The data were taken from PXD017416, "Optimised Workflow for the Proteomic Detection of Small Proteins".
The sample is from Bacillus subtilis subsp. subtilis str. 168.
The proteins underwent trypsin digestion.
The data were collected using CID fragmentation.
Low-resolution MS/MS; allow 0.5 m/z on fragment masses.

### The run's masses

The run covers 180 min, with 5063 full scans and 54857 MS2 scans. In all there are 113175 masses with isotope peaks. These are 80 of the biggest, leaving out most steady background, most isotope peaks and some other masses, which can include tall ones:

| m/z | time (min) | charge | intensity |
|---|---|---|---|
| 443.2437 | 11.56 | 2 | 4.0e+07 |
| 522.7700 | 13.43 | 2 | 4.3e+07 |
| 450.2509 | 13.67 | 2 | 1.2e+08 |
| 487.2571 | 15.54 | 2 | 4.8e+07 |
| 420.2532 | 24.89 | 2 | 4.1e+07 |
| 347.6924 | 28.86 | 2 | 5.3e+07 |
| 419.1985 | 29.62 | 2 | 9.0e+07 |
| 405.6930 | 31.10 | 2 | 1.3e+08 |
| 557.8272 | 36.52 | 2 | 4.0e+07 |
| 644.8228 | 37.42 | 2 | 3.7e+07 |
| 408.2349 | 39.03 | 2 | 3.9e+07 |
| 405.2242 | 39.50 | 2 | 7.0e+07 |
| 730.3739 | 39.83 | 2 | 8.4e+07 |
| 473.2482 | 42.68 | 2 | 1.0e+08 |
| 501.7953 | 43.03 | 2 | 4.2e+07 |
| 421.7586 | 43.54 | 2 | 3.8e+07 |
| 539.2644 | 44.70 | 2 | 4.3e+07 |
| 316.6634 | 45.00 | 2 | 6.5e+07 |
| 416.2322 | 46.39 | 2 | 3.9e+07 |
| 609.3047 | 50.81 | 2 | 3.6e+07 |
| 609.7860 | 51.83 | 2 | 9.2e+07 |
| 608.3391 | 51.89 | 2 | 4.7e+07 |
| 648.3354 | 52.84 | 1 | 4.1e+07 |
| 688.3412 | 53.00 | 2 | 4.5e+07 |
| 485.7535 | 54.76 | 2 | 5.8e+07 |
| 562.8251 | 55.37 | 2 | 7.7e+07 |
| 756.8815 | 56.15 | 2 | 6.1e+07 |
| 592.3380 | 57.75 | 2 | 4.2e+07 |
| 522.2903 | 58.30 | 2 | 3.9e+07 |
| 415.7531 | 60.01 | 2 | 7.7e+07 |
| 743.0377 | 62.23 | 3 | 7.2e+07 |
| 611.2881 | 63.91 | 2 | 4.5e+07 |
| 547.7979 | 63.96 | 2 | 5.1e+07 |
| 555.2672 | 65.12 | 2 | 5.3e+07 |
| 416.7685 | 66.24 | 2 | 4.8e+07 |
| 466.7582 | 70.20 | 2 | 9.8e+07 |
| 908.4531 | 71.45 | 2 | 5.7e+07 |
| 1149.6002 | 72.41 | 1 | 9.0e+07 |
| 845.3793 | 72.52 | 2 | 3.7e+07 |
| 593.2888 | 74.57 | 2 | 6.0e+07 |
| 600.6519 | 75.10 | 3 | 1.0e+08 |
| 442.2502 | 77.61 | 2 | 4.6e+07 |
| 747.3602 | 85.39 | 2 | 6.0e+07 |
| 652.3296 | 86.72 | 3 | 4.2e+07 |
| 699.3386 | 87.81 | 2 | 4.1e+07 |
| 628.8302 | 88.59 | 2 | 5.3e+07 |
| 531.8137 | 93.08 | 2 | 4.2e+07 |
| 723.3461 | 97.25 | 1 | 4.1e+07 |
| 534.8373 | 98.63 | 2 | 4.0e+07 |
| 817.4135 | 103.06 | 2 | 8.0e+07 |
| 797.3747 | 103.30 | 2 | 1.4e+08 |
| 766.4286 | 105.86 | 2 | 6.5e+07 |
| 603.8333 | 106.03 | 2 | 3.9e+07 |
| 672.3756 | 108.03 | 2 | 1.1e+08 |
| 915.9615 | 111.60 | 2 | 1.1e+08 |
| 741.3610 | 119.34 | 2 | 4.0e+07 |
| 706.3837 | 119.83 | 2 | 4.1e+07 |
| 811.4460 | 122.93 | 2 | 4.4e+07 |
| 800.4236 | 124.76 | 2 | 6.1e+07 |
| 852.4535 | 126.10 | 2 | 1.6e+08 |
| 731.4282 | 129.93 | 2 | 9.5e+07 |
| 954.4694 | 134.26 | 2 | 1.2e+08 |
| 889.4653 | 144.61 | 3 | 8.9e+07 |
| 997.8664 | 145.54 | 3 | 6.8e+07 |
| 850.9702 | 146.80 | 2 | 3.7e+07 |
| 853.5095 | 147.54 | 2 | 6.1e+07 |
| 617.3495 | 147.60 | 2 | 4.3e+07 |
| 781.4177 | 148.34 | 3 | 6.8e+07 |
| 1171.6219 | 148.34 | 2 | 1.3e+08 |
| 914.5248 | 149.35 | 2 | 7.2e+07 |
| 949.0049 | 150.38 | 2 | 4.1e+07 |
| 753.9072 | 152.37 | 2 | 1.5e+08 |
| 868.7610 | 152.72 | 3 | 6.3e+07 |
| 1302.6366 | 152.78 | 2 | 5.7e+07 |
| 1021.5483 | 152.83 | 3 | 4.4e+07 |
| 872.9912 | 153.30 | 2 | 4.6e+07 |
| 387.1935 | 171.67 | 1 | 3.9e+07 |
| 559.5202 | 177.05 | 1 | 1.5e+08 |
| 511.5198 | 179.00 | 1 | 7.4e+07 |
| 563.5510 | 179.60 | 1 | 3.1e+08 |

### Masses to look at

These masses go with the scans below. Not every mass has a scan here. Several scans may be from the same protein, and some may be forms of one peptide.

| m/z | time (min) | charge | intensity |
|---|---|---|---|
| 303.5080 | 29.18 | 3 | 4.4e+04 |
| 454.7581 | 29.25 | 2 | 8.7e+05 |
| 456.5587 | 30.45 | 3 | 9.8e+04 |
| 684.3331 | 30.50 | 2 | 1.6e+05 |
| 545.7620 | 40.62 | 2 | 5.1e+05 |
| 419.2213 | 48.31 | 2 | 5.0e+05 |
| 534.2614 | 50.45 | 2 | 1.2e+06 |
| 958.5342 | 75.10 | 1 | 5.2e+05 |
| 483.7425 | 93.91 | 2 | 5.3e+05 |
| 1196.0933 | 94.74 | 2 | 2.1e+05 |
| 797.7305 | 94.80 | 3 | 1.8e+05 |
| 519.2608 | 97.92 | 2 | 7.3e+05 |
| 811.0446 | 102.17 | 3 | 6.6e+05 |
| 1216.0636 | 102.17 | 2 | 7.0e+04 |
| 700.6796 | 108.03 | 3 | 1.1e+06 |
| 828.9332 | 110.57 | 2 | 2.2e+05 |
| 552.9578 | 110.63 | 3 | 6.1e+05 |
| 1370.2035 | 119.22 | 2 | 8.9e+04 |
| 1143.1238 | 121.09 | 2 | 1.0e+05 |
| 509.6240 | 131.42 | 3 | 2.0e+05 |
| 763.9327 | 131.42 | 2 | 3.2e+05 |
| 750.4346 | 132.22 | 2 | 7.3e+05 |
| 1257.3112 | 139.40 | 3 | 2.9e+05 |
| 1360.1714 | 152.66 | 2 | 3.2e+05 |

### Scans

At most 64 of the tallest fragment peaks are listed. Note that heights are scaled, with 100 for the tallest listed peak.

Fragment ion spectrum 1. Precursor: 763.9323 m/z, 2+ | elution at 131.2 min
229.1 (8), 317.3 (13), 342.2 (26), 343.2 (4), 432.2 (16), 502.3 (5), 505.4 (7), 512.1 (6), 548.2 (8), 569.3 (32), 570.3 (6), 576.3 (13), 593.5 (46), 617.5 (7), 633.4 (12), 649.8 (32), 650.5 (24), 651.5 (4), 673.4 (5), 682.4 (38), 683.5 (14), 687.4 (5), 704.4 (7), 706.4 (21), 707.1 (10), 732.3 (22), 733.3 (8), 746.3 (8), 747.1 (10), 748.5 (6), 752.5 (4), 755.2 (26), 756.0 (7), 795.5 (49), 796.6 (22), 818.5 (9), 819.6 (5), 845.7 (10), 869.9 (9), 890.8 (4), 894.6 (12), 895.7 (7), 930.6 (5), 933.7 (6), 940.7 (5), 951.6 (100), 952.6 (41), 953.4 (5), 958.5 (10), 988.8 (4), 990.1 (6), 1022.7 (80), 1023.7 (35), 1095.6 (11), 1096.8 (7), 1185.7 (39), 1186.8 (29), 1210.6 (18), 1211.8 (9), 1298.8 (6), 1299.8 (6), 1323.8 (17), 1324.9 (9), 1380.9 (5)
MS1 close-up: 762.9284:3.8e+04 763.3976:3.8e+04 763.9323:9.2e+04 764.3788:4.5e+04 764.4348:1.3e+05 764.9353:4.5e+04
Ions assigned:
* 317.3 = y3 +LGK
* 432.2 = y4 +D
* 569.3 = y5 +H
* 682.4 = y6 +L
* 795.5 = y7 +I
* 894.6 = y8 +V
* 951.6 = y9 +G
* 1022.7 = y10 +A
* 512.1 = y10^2
* 1185.7 = y11 +Y
* 593.5 = y11^2
* 1298.8 = y12 +L
* 649.8 = y12^2
* 706.4 = y13^2 +L
* 229.1 = b2 +DL
* 342.2 = b3 +L
* 505.4 = b4 +Y
* 576.3 = b5 +A
* 633.4 = b6 +G
* 845.7 = b8 +VI
* 958.5 = b9 +L
* 1095.6 = b10 +H
* 1210.6 = b11 +D
* 1323.8 = b12 +L
* 1380.9 = b13 +G
* 933.7 = y9-H2O
* 940.7 = b9-H2O
* 704.4 = a7
* 930.6 = a9
* 755.2 = prec-H2O^2
* 570.3 = y5 13C
* 683.5 = y6 13C
* 796.6 = y7 13C
* 895.7 = y8 13C
* 952.6 = y9 13C
* 1023.7 = y10 13C
* 1096.8 = b10 13C
* 1186.8 = y11 13C
* 1211.8 = b11 13C
* 1324.9 = b12 13C
Ranking:
#1 DLLYAGVILHDLGK (0.99)
Source protein: 3'-5' exoribonuclease YhaM (yhaM, O07521)

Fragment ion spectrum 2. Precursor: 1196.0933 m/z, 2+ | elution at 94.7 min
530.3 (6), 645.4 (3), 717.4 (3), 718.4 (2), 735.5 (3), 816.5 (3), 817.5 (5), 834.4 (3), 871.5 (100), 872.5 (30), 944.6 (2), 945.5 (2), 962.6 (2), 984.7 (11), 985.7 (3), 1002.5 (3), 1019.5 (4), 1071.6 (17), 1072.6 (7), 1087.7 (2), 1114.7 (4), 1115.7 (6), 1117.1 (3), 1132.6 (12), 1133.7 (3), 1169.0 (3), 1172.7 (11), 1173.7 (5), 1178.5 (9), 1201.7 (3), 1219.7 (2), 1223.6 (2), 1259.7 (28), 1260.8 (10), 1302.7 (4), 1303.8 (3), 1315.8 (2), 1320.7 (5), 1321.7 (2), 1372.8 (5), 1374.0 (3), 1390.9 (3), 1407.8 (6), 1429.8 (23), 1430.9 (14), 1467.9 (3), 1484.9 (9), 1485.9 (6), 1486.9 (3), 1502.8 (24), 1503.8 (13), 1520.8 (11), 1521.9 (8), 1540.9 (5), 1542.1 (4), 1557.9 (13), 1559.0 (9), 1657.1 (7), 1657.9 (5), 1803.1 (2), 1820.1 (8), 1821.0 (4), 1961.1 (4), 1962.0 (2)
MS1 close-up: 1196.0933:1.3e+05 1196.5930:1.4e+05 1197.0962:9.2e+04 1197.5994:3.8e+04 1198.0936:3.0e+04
Ions assigned:
* 530.3 = y4
* 645.4 = y5 +D
* 871.5 = y7 +PE
* 984.7 = y8 +L
* 1071.6 = y9 +S
* 1172.7 = y10 +T
* 1259.7 = y11 +S
* 1372.8 = y12 +L
* 1429.8 = y13 +G
* 1557.9 = y14 +Q
* 1657.1 = y15 +V
* 1820.1 = y16 +Y
* 735.5 = b6
* 834.4 = b7 +V
* 962.6 = b8 +Q
* 1019.5 = b9 +G
* 1132.6 = b10 +L
* 1219.7 = b11 +S
* 1320.7 = b12 +T
* 1407.8 = b13 +S
* 1520.8 = b14 +L
* 1961.1 = b18
* 1540.9 = y14-NH3
* 717.4 = b6-H2O
* 816.5 = b7-H2O
* 817.5 = b7-NH3
* 944.6 = b8-H2O
* 1002.5 = b9-NH3
* 1114.7 = b10-H2O
* 1115.7 = b10-NH3
* 1201.7 = b11-H2O
* 1302.7 = b12-H2O
* 1502.8 = b14-H2O
* 872.5 = y7 13C
* 985.7 = y8 13C
* 1072.6 = y9 13C
* 1133.7 = b10 13C
* 1173.7 = y10 13C
* 1260.8 = y11 13C
* 1321.7 = b12 13C
* 1374.0 = y12 13C
* 1430.9 = y13 13C
* 1521.9 = b14 13C
* 1542.1 = y14-NH3 13C
* 1559.0 = y14 13C
* 1657.9 = y15 13C
* 1821.0 = y16 13C
* 1962.0 = b18 13C
Ranking:
#1 NTQEVYVQGLSTSLPEDVQQR (0.99)
Source protein: tRNA uridine 5-carboxymethylaminomethyl modification enzyme MnmG (mnmG, P25812)

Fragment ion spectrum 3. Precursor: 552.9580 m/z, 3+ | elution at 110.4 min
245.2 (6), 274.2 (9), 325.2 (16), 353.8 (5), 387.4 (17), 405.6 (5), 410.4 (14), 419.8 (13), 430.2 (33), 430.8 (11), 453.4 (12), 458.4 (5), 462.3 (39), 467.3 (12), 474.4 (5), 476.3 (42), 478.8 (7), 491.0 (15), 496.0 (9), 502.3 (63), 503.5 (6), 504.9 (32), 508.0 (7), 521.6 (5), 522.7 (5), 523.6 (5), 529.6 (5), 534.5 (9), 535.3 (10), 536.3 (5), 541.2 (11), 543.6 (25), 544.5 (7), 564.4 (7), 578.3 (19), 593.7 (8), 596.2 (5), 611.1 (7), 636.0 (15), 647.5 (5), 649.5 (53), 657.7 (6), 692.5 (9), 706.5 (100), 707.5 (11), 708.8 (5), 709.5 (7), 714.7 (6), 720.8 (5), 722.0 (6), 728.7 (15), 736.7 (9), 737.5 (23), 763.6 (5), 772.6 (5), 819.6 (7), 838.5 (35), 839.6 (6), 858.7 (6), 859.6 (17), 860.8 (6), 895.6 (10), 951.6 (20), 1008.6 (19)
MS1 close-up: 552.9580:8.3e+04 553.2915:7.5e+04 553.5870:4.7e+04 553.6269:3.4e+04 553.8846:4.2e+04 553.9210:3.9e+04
Ions assigned:
* 274.2 = y2 +VR
* 387.4 = y3 +L
* 502.3 = y4 +D
* 649.5 = y5 +F
* 325.2 = y5^2
* 706.5 = y6 +G
* 353.8 = y6^2
* 819.6 = y7 +L
* 410.4 = y7^2
* 596.2 = y10^2 +LEE
* 772.6 = y13^2 +SEH
* 467.3 = b4
* 709.5 = b6 +LE
* 838.5 = b7 +E
* 419.8 = b7^2
* 951.6 = b8 +L
* 476.3 = b8^2
* 1008.6 = b9 +G
* 504.9 = b9^2
* 578.3 = b10^2 +F
* 636.0 = b11^2 +D
* 692.5 = b12^2 +L
* 496.0 = b9-H2O^2
* 503.5 = y4 13C
* 707.5 = y6 13C
* 839.6 = b7 13C
Ranking:
#1 LSEHLEELGFDLVR (0.99)
Source protein: tRNA uridine 5-carboxymethylaminomethyl modification enzyme MnmG (mnmG, P25812)

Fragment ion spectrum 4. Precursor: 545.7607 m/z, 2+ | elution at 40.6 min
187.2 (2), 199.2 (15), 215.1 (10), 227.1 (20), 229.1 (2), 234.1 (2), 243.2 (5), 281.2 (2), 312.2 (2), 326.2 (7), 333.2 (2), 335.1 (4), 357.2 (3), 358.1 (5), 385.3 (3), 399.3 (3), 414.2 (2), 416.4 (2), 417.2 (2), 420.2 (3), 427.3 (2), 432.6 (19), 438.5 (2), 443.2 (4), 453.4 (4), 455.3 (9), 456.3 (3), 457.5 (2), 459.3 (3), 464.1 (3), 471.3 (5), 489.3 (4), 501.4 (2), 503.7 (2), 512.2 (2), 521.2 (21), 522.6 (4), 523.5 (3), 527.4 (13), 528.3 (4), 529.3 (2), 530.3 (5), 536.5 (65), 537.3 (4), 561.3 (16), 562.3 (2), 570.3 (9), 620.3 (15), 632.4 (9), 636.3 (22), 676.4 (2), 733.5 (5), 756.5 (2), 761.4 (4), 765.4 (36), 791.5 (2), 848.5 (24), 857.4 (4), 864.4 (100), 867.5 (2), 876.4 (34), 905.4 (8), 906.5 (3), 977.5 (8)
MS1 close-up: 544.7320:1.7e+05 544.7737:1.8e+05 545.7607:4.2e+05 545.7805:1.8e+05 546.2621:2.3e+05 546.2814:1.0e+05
Ions assigned:
* 335.1 = y2 +C(cam)R
* 464.1 = y3 +E
* 521.2 = y4 +G
* 636.3 = y5 +D
* 765.4 = y6 +E
* 864.4 = y7 +V
* 432.6 = y7^2
* 977.5 = y8 +I
* 489.3 = y8^2
* 227.1 = b2 +LI
* 326.2 = b3 +V
* 455.3 = b4 +E
* 570.3 = b5 +D
* 756.5 = b7 +GE
* 199.2 = a2
* 427.3 = a4
* 536.5 = prec-H2O^2
* 456.3 = b4 13C
Ranking:
#1 LIVEDGEC(cam)R (0.90)
Source protein: tRNA uridine 5-carboxymethylaminomethyl modification enzyme MnmG (mnmG, P25812)

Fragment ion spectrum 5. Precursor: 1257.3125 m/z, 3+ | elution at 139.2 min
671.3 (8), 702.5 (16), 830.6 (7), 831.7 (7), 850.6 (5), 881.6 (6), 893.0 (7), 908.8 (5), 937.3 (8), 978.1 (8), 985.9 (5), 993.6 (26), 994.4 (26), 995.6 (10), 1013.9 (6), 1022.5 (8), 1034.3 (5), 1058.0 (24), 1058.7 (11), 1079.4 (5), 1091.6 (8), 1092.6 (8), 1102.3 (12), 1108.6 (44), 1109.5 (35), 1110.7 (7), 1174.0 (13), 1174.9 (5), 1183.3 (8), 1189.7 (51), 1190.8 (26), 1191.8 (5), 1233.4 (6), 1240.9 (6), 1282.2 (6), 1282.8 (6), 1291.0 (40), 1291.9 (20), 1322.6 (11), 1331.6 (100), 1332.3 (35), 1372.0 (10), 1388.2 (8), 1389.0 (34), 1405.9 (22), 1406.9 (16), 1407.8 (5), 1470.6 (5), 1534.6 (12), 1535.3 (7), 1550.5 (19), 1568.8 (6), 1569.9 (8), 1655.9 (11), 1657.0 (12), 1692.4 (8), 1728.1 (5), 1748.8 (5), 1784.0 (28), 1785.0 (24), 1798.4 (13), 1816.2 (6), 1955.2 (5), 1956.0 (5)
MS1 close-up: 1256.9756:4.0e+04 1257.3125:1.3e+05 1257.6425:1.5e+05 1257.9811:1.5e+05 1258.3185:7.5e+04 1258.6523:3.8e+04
Ions assigned: none
Ranking: unassigned

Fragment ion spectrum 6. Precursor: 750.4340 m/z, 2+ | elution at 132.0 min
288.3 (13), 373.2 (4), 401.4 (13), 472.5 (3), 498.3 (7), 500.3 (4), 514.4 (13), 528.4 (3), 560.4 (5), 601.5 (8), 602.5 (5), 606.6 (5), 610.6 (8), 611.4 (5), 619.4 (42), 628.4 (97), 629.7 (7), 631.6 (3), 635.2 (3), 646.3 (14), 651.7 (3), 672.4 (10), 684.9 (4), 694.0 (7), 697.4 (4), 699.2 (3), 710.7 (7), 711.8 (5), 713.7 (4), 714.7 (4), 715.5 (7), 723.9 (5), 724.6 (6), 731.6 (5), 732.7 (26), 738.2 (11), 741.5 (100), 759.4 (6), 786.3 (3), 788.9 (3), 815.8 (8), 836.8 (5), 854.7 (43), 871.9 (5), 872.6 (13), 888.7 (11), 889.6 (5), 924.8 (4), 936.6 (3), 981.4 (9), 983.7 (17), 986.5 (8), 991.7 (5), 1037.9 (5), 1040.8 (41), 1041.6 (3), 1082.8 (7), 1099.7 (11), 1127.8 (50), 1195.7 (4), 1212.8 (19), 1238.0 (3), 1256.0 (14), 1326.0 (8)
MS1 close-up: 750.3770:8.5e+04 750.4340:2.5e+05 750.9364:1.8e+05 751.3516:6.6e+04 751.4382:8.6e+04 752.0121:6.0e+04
Ions assigned:
* 288.3 = y2 +LR
* 401.4 = y3 +I
* 514.4 = y4 +L
* 854.7 = y7 +IIN
* 983.7 = y8 +E
* 1040.8 = y9 +G
* 1127.8 = y10 +S
* 1256.0 = y11 +Q
* 694.0 = y12^2 +M
* 373.2 = b3 +LMQ
* 646.3 = b6 +SGE
* 759.4 = b7 +I
* 872.6 = b8 +I
* 986.5 = b9 +N
* 1099.7 = b10 +L
* 1212.8 = b11 +I
* 1326.0 = b12 +L
* 610.6 = y5-H2O
* 724.6 = y6-NH3
* 619.4 = y11-H2O^2
* 500.3 = b5-NH3
* 1082.8 = b10-NH3
* 1195.7 = b11-NH3
* 628.4 = y5 or y11^2
* 1041.6 = y9 13C
Ranking:
#1 LMQSGEIINLILR (0.65)
#2 LMQSGEIINLIIR (0.30)
Source protein: Ribonucleoside-diphosphate reductase subunit beta (nrdF, P50621) (or a close relative)

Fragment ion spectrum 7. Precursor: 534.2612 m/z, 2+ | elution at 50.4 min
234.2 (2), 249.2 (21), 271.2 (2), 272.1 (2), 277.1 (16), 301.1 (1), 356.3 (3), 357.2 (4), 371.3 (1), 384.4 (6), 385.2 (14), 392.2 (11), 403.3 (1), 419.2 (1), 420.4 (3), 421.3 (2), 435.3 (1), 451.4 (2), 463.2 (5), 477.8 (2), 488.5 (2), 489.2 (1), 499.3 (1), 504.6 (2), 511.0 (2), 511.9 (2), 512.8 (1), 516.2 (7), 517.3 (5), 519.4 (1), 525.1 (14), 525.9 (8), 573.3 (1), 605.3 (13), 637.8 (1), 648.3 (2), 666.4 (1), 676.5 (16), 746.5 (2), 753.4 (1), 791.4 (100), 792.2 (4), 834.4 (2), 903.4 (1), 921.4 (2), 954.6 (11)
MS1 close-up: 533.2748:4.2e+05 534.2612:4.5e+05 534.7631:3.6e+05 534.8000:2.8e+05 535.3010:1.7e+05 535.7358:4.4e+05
Ions assigned:
* 420.4 = y3 +WSK
* 605.3 = y5 +AN
* 676.5 = y6 +A
* 791.4 = y7 +D
* 954.6 = y8 +Y
* 477.8 = y8^2
* 277.1 = b2 +IY
* 392.2 = b3 +D
* 463.2 = b4 +A
* 249.2 = a2
* 525.1 = prec-H2O^2
* 792.2 = y7 13C
Ranking:
#1 IYDAANWSK (0.99)
Source protein: Ribonucleoside-diphosphate reductase subunit beta (nrdF, P50621) (or a close relative)

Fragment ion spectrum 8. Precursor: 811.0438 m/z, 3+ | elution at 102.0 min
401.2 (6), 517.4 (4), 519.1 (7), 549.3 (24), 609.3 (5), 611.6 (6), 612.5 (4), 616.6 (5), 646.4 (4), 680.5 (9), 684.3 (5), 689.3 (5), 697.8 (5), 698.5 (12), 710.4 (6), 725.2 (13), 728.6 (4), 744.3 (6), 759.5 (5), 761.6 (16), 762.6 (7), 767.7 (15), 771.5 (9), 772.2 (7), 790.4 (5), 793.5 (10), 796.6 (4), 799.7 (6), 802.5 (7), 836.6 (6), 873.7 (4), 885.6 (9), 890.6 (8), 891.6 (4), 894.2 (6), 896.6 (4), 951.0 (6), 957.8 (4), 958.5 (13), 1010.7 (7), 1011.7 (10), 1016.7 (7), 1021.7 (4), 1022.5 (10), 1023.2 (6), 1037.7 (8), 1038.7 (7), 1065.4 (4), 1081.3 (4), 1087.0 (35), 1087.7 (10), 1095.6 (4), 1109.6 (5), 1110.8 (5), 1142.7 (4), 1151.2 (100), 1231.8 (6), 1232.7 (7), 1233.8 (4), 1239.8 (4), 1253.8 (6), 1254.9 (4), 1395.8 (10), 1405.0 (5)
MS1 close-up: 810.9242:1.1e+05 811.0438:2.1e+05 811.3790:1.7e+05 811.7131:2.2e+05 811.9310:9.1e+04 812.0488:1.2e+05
Ions assigned:
* 517.4 = y4
* 646.4 = y5 +E
* 761.6 = y6 +D
* 890.6 = y7 +E
* 1037.7 = y8 +F
* 401.2 = b4
* 611.6 = b6 +PL
* 1231.8 = b11
* 616.6 = b11^2
* 771.5 = b13^2 +YF
* 767.7 = b19^3
* 762.6 = y6 13C
* 891.6 = y7 13C
Ranking:
#1 ATVEPLKDDDFYFEDEKEQI (0.90)
Source protein: Ribonucleoside-diphosphate reductase subunit beta (nrdF, P50621)

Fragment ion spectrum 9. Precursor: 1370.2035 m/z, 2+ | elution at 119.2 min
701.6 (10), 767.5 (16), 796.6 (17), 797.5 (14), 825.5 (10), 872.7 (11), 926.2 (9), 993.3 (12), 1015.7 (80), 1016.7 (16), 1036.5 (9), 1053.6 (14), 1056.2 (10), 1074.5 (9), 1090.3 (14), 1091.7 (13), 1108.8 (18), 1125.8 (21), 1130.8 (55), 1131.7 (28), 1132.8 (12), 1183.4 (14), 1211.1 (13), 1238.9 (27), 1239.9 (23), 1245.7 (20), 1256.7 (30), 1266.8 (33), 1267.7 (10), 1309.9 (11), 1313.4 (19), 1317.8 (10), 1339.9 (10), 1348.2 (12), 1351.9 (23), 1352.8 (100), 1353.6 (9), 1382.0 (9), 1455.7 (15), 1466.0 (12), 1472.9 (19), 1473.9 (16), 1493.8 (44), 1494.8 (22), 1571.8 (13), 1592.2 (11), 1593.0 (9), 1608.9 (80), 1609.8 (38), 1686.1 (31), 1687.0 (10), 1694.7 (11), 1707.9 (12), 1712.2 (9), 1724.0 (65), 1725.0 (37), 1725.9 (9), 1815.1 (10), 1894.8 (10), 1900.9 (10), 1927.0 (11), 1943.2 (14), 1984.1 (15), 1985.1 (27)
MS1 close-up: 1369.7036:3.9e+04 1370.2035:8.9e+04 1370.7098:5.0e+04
Ions assigned:
* 1015.7 = y9
* 1130.8 = y10 +D
* 1245.7 = y11 +D
* 1472.9 = y13 +NI
* 1686.1 = y15 +NV
* 1815.1 = y16 +E
* 1943.2 = y17 +Q
* 796.6 = b7
* 1053.6 = b9 +QE
* 1266.8 = b11 +NV
* 1493.8 = b13 +NI
* 1608.9 = b14 +D
* 1724.0 = b15 +D
* 1984.1 = b17 +FL
* 1238.9 = a11
* 1352.8 = a12
* 1016.7 = y9 13C
* 1131.7 = y10 13C
* 1267.7 = b11 13C
* 1473.9 = y13 13C
* 1494.8 = b13 13C
* 1609.8 = b14 13C
* 1687.0 = y15 13C
* 1725.0 = b15 13C
Ranking:
#1 NIRPVSEQENVNIDDFLETAPIPK picked at isotope +1 (0.70)
#2 NIRPVSEQEN(deam)VNIDDFLETAPIPK (0.15)
#3 something else (0.15)
Source protein: 3'-5' exoribonuclease YhaM (yhaM, O07521)

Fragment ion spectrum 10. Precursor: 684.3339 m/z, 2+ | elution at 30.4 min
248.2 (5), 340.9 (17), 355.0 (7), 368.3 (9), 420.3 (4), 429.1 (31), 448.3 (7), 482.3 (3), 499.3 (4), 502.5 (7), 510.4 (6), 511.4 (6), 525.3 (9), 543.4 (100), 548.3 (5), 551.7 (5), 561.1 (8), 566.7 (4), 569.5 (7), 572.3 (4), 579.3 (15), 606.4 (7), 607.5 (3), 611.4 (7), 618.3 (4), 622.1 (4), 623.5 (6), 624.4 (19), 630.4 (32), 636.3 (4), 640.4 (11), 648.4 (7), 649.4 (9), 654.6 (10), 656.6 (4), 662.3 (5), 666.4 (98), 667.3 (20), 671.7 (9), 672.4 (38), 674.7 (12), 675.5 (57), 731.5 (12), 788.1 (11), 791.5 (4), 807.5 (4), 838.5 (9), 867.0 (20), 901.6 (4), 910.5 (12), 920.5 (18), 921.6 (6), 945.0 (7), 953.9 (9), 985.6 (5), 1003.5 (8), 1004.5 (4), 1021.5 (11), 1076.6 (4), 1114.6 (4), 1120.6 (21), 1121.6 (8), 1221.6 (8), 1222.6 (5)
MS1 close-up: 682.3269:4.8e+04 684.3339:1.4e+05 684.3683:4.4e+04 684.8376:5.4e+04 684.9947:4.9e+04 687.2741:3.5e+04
Ions assigned:
* 248.2 = y2 +TK
* 448.3 = y4 +TV
* 985.6 = y8
* 1114.6 = y9 +E
* 606.4 = y10^2 +P
* 791.5 = b6
* 920.5 = b7 +E
* 1021.5 = b8 +T
* 1120.6 = b9 +V
* 1221.6 = b10 +T
* 1003.5 = b8-H2O
* 675.5 = prec-H2O^2
* 921.6 = b7 13C
* 1121.6 = b9 13C
* 1222.6 = b10 13C
Ranking:
#1 RPEMNYETVTK (0.99)
Source protein: tRNA uridine 5-carboxymethylaminomethyl modification enzyme MnmG (mnmG, P25812)

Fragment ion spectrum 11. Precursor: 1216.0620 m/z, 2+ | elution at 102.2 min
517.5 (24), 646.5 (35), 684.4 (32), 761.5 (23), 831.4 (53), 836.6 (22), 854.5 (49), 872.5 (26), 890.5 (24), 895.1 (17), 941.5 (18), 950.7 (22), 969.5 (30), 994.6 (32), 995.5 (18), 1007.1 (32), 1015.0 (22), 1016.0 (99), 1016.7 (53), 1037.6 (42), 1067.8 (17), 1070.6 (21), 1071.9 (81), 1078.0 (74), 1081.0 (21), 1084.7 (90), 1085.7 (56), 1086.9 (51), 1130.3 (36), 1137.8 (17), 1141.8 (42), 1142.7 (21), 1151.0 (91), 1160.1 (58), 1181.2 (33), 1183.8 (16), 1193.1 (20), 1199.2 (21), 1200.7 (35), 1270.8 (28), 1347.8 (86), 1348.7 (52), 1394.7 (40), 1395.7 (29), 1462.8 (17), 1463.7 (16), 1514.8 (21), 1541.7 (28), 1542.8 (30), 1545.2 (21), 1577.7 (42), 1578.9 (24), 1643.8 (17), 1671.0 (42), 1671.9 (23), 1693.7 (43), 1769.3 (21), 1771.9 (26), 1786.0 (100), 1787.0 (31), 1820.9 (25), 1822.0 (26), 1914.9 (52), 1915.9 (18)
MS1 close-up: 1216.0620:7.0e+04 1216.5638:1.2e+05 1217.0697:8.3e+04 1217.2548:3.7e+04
The same neutral mass as scan 8, at another charge and at about the same time. The peaks in common include that scan's y4, y5, y6, y7 and y8.
Ions assigned:
* 517.5 = y4
* 646.5 = y5 +E
* 761.5 = y6 +D
* 890.5 = y7 +E
* 1037.6 = y8 +F
* 1200.7 = y9 +Y
* 1347.8 = y10 +F
* 1462.8 = y11 +D
* 1577.7 = y12 +D
* 1820.9 = y14 +KD
* 1016.0 = y16^2 +PL
* 1130.3 = y18^2 +VE
* 854.5 = b8
* 969.5 = b9 +D
* 1084.7 = b10 +D
* 1394.7 = b12 +FY
* 1671.0 = b14 +FE
* 1786.0 = b15 +D
* 1914.9 = b16 +E
* 872.5 = y7-H2O
* 836.6 = b8-H2O
* 941.5 = a9
* 1085.7 = b10 13C
* 1348.7 = y10 13C
* 1395.7 = b12 13C
* 1463.7 = y11 13C
* 1578.9 = y12 13C
* 1671.9 = b14 13C
* 1787.0 = b15 13C
* 1822.0 = y14 13C
* 1915.9 = b16 13C
Ranking:
#1 ATVEPLKDDDFYFEDEKEQI (0.99)
Source protein: Ribonucleoside-diphosphate reductase subunit beta (nrdF, P50621)

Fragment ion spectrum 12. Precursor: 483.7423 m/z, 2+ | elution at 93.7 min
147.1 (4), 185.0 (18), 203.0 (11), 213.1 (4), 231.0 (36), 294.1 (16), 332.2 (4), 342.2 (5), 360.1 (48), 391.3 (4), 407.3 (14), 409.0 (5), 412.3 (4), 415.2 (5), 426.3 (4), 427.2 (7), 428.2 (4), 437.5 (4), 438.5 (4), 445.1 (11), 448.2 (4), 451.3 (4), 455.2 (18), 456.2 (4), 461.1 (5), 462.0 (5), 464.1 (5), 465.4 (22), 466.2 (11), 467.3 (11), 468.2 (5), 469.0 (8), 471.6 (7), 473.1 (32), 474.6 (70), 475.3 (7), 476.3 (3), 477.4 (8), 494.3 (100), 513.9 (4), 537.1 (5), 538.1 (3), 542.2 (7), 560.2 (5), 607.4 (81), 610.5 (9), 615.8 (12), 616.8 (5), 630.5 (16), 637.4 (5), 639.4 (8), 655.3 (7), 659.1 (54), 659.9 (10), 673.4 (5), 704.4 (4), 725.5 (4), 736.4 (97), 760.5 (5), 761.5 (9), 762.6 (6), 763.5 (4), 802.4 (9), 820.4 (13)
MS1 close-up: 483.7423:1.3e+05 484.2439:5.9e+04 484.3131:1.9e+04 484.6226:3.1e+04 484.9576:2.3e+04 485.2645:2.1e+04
Ions assigned:
* 147.1 = y1 +K
* 294.1 = y2 +F
* 407.3 = y3 +L
* 494.3 = y4 +S
* 607.4 = y5 +I
* 736.4 = y6 +E
* 231.0 = b2 +DD
* 360.1 = b3 +E
* 473.1 = b4 +I
* 560.2 = b5 +S
* 673.4 = b6 +L
* 820.4 = b7 +F
* 213.1 = b2-H2O
* 342.2 = b3-H2O
* 455.2 = b4-H2O
* 542.2 = b5-H2O
* 655.3 = b6-H2O
* 802.4 = b7-H2O
* 203.0 = a2
* 332.2 = a3
* 445.1 = a4
* 474.6 = prec-H2O^2
* 456.2 = b4-H2O 13C
Ranking:
#1 DDEISLFK (0.99)
Source protein: Ribonucleoside-diphosphate reductase subunit beta (nrdF, P50621)

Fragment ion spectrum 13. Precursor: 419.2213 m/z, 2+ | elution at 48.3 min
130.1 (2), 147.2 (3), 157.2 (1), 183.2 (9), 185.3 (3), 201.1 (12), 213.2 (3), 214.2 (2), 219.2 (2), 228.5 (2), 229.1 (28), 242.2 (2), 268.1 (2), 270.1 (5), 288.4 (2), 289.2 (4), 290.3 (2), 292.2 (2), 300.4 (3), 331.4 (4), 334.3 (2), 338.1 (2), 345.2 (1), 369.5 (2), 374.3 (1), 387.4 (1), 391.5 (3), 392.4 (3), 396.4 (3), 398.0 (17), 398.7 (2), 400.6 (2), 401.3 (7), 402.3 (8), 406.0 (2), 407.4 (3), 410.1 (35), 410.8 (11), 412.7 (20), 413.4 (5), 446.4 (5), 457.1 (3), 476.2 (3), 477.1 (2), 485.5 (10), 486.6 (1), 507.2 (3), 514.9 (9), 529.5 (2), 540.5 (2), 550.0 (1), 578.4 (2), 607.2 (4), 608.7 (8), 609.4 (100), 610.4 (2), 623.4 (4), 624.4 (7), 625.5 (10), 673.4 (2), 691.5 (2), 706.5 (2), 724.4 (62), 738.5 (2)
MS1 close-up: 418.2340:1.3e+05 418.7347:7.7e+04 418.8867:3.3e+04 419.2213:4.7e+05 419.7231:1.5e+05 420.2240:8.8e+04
Ions assigned:
* 147.2 = y1 +K
* 331.4 = y3 +AI
* 446.4 = y4 +D
* 609.4 = y5 +Y
* 724.4 = y6 +D
* 229.1 = b2 +ID
* 507.2 = b4 +YD
* 242.2 = y2-H2O
* 706.5 = y6-H2O
* 201.1 = a2
* 410.1 = prec-H2O^2
* 610.4 = y5 13C
Ranking:
#1 IDYDAIK (0.99)
Source protein: tRNA uridine 5-carboxymethylaminomethyl modification enzyme MnmG (mnmG, P25812)

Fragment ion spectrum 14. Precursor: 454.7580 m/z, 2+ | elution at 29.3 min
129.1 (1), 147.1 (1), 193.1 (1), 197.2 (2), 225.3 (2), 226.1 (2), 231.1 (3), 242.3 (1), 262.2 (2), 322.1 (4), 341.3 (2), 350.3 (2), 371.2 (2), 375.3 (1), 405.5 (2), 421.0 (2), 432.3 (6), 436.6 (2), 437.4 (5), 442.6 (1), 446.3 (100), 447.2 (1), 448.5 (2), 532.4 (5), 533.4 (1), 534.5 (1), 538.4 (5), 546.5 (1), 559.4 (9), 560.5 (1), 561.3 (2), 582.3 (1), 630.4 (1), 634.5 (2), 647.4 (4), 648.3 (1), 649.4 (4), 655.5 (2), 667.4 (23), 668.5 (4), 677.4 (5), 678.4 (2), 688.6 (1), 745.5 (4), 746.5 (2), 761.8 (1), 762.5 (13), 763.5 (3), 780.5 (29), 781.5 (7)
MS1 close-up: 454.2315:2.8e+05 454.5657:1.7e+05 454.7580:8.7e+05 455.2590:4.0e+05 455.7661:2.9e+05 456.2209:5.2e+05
Ions assigned:
* 538.4 = y4
* 667.4 = y5 +E
* 780.5 = y6 +I
* 371.2 = b3 +KIE
* 647.4 = b5 +YL
* 762.5 = b6 +D
* 649.4 = y5-H2O
* 745.5 = b6-NH3
* 648.3 = b5 13C
* 668.5 = y5 13C
* 746.5 = b6-NH3 13C
* 781.5 = y6 13C
Ranking:
#1 KIEYLDK (0.99)
Source protein: Iron-uptake system-binding protein (feuA, P40409)

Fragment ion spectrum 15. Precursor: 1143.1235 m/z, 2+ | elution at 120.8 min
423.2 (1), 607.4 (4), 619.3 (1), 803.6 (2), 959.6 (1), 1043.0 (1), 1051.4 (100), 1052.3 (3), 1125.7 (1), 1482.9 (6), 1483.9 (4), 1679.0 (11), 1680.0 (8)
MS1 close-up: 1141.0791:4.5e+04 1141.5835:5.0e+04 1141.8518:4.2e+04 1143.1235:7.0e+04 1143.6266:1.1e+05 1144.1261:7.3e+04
Ions assigned:
* 1482.9 = y13
* 1679.0 = y15 +PV
* 1051.4 = y19^2
* 607.4 = b6
* 803.6 = b8 +PV
* 1483.9 = y13 13C
* 1680.0 = y15 13C
Ranking:
#1 LAPPEVPVPQDVAEQVEIQVK (0.60)
#2 something else (0.40)
Source protein: tRNA uridine 5-carboxymethylaminomethyl modification enzyme MnmG (mnmG, P25812), if the peptide is right

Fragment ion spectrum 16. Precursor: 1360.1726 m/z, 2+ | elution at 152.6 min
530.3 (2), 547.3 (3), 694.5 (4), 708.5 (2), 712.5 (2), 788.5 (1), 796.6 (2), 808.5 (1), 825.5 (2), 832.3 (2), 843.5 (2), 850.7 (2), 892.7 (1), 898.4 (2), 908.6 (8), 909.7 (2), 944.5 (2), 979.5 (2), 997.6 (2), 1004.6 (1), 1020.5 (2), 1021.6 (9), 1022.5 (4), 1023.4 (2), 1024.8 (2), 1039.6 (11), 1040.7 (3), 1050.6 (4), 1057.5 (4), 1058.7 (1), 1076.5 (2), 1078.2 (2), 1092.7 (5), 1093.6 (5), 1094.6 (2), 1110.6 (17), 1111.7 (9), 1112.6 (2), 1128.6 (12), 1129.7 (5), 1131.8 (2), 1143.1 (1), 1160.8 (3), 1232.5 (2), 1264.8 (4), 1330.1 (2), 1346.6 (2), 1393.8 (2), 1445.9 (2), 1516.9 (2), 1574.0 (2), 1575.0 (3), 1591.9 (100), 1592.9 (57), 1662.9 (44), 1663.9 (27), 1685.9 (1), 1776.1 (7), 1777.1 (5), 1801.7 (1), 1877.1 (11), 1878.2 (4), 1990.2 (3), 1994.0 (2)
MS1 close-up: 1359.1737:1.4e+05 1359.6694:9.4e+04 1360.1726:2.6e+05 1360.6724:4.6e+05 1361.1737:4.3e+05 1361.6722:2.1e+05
Ions assigned:
* 1050.6 = y8
* 1264.8 = y10 +TI
* 1393.8 = y11 +E
* 1591.9 = y13 +PT
* 1662.9 = y14 +A
* 1776.1 = y15 +L
* 1877.1 = y16 +T
* 843.5 = b7
* 944.5 = b8 +T
* 1057.5 = b9 +L
* 1128.6 = b10 +A
* 1990.2 = y17-H2O
* 547.3 = b5-H2O
* 694.5 = b6-H2O
* 825.5 = b7-H2O
* 1039.6 = b9-H2O
* 1110.6 = b10-H2O
* 1994.0 = b18-H2O
* 1111.7 = b10-H2O 13C
* 1129.7 = b10 13C
* 1592.9 = y13 13C
* 1663.9 = y14 13C
* 1777.1 = y15 13C
* 1878.2 = y16 13C
Ranking:
#1 SYSNIFMTLAPTETINEVFEWVK (0.90)
Source protein: Ribonucleoside-diphosphate reductase subunit beta (nrdF, P50621)

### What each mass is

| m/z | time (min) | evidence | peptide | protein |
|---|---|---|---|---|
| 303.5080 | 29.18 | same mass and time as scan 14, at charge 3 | KIEYLDK | feuA |
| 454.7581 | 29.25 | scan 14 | KIEYLDK | feuA |
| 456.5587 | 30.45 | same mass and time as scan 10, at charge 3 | RPEMNYETVTK | mnmG |
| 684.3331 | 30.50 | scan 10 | RPEMNYETVTK | mnmG |
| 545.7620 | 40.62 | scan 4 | LIVEDGEC(cam)R | mnmG |
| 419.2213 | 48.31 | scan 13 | IDYDAIK | mnmG |
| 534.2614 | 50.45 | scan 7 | IYDAANWSK | nrdF (or a close relative) |
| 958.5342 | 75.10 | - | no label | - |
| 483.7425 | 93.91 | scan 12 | DDEISLFK | nrdF |
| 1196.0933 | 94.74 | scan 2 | NTQEVYVQGLSTSLPEDVQQR | mnmG |
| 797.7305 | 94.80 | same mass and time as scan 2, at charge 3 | NTQEVYVQGLSTSLPEDVQQR | mnmG |
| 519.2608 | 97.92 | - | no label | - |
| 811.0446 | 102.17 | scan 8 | ATVEPLKDDDFYFEDEKEQI | nrdF |
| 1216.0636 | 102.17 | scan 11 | ATVEPLKDDDFYFEDEKEQI | nrdF |
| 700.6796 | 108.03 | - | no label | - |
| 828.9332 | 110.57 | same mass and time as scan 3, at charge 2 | LSEHLEELGFDLVR | mnmG |
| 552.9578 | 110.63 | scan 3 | LSEHLEELGFDLVR | mnmG |
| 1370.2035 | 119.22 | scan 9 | NIRPVSEQENVNIDDFLETAPIPK picked at isotope +1 (uncertain) | yhaM |
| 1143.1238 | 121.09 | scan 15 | LAPPEVPVPQDVAEQVEIQVK (uncertain) | mnmG, if the peptide is right |
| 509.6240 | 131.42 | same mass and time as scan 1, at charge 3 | DLLYAGVILHDLGK | yhaM |
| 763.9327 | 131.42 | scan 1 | DLLYAGVILHDLGK | yhaM |
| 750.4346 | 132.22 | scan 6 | LMQSGEIINLILR (I or L uncertain) | nrdF (or a close relative) |
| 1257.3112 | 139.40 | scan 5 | no label | - |
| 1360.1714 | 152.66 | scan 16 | SYSNIFMTLAPTETINEVFEWVK | nrdF |

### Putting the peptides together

- Scans 1 and 9: 2 peptides of 3'-5' exoribonuclease YhaM (yhaM, O07521). These scans cover residues 86-109 and 184-197 of its 314 residues.
- Scans 2, 3, 4, 10 and 13: 5 peptides of tRNA uridine 5-carboxymethylaminomethyl modification enzyme MnmG (mnmG, P25812). These scans cover residues 129-137, 184-197, 303-323, 515-525 and 573-579 of its 628 residues. Scan 15 may belong here too.
- Scans 6, 7, 8, 11, 12 and 16: 5 peptides of Ribonucleoside-diphosphate reductase subunit beta (nrdF, P50621). These scans cover residues 4-12, 104-126, 148-155, 184-196 and 310-329 of its 329 residues. 2 of the peptides could also come from a close relative.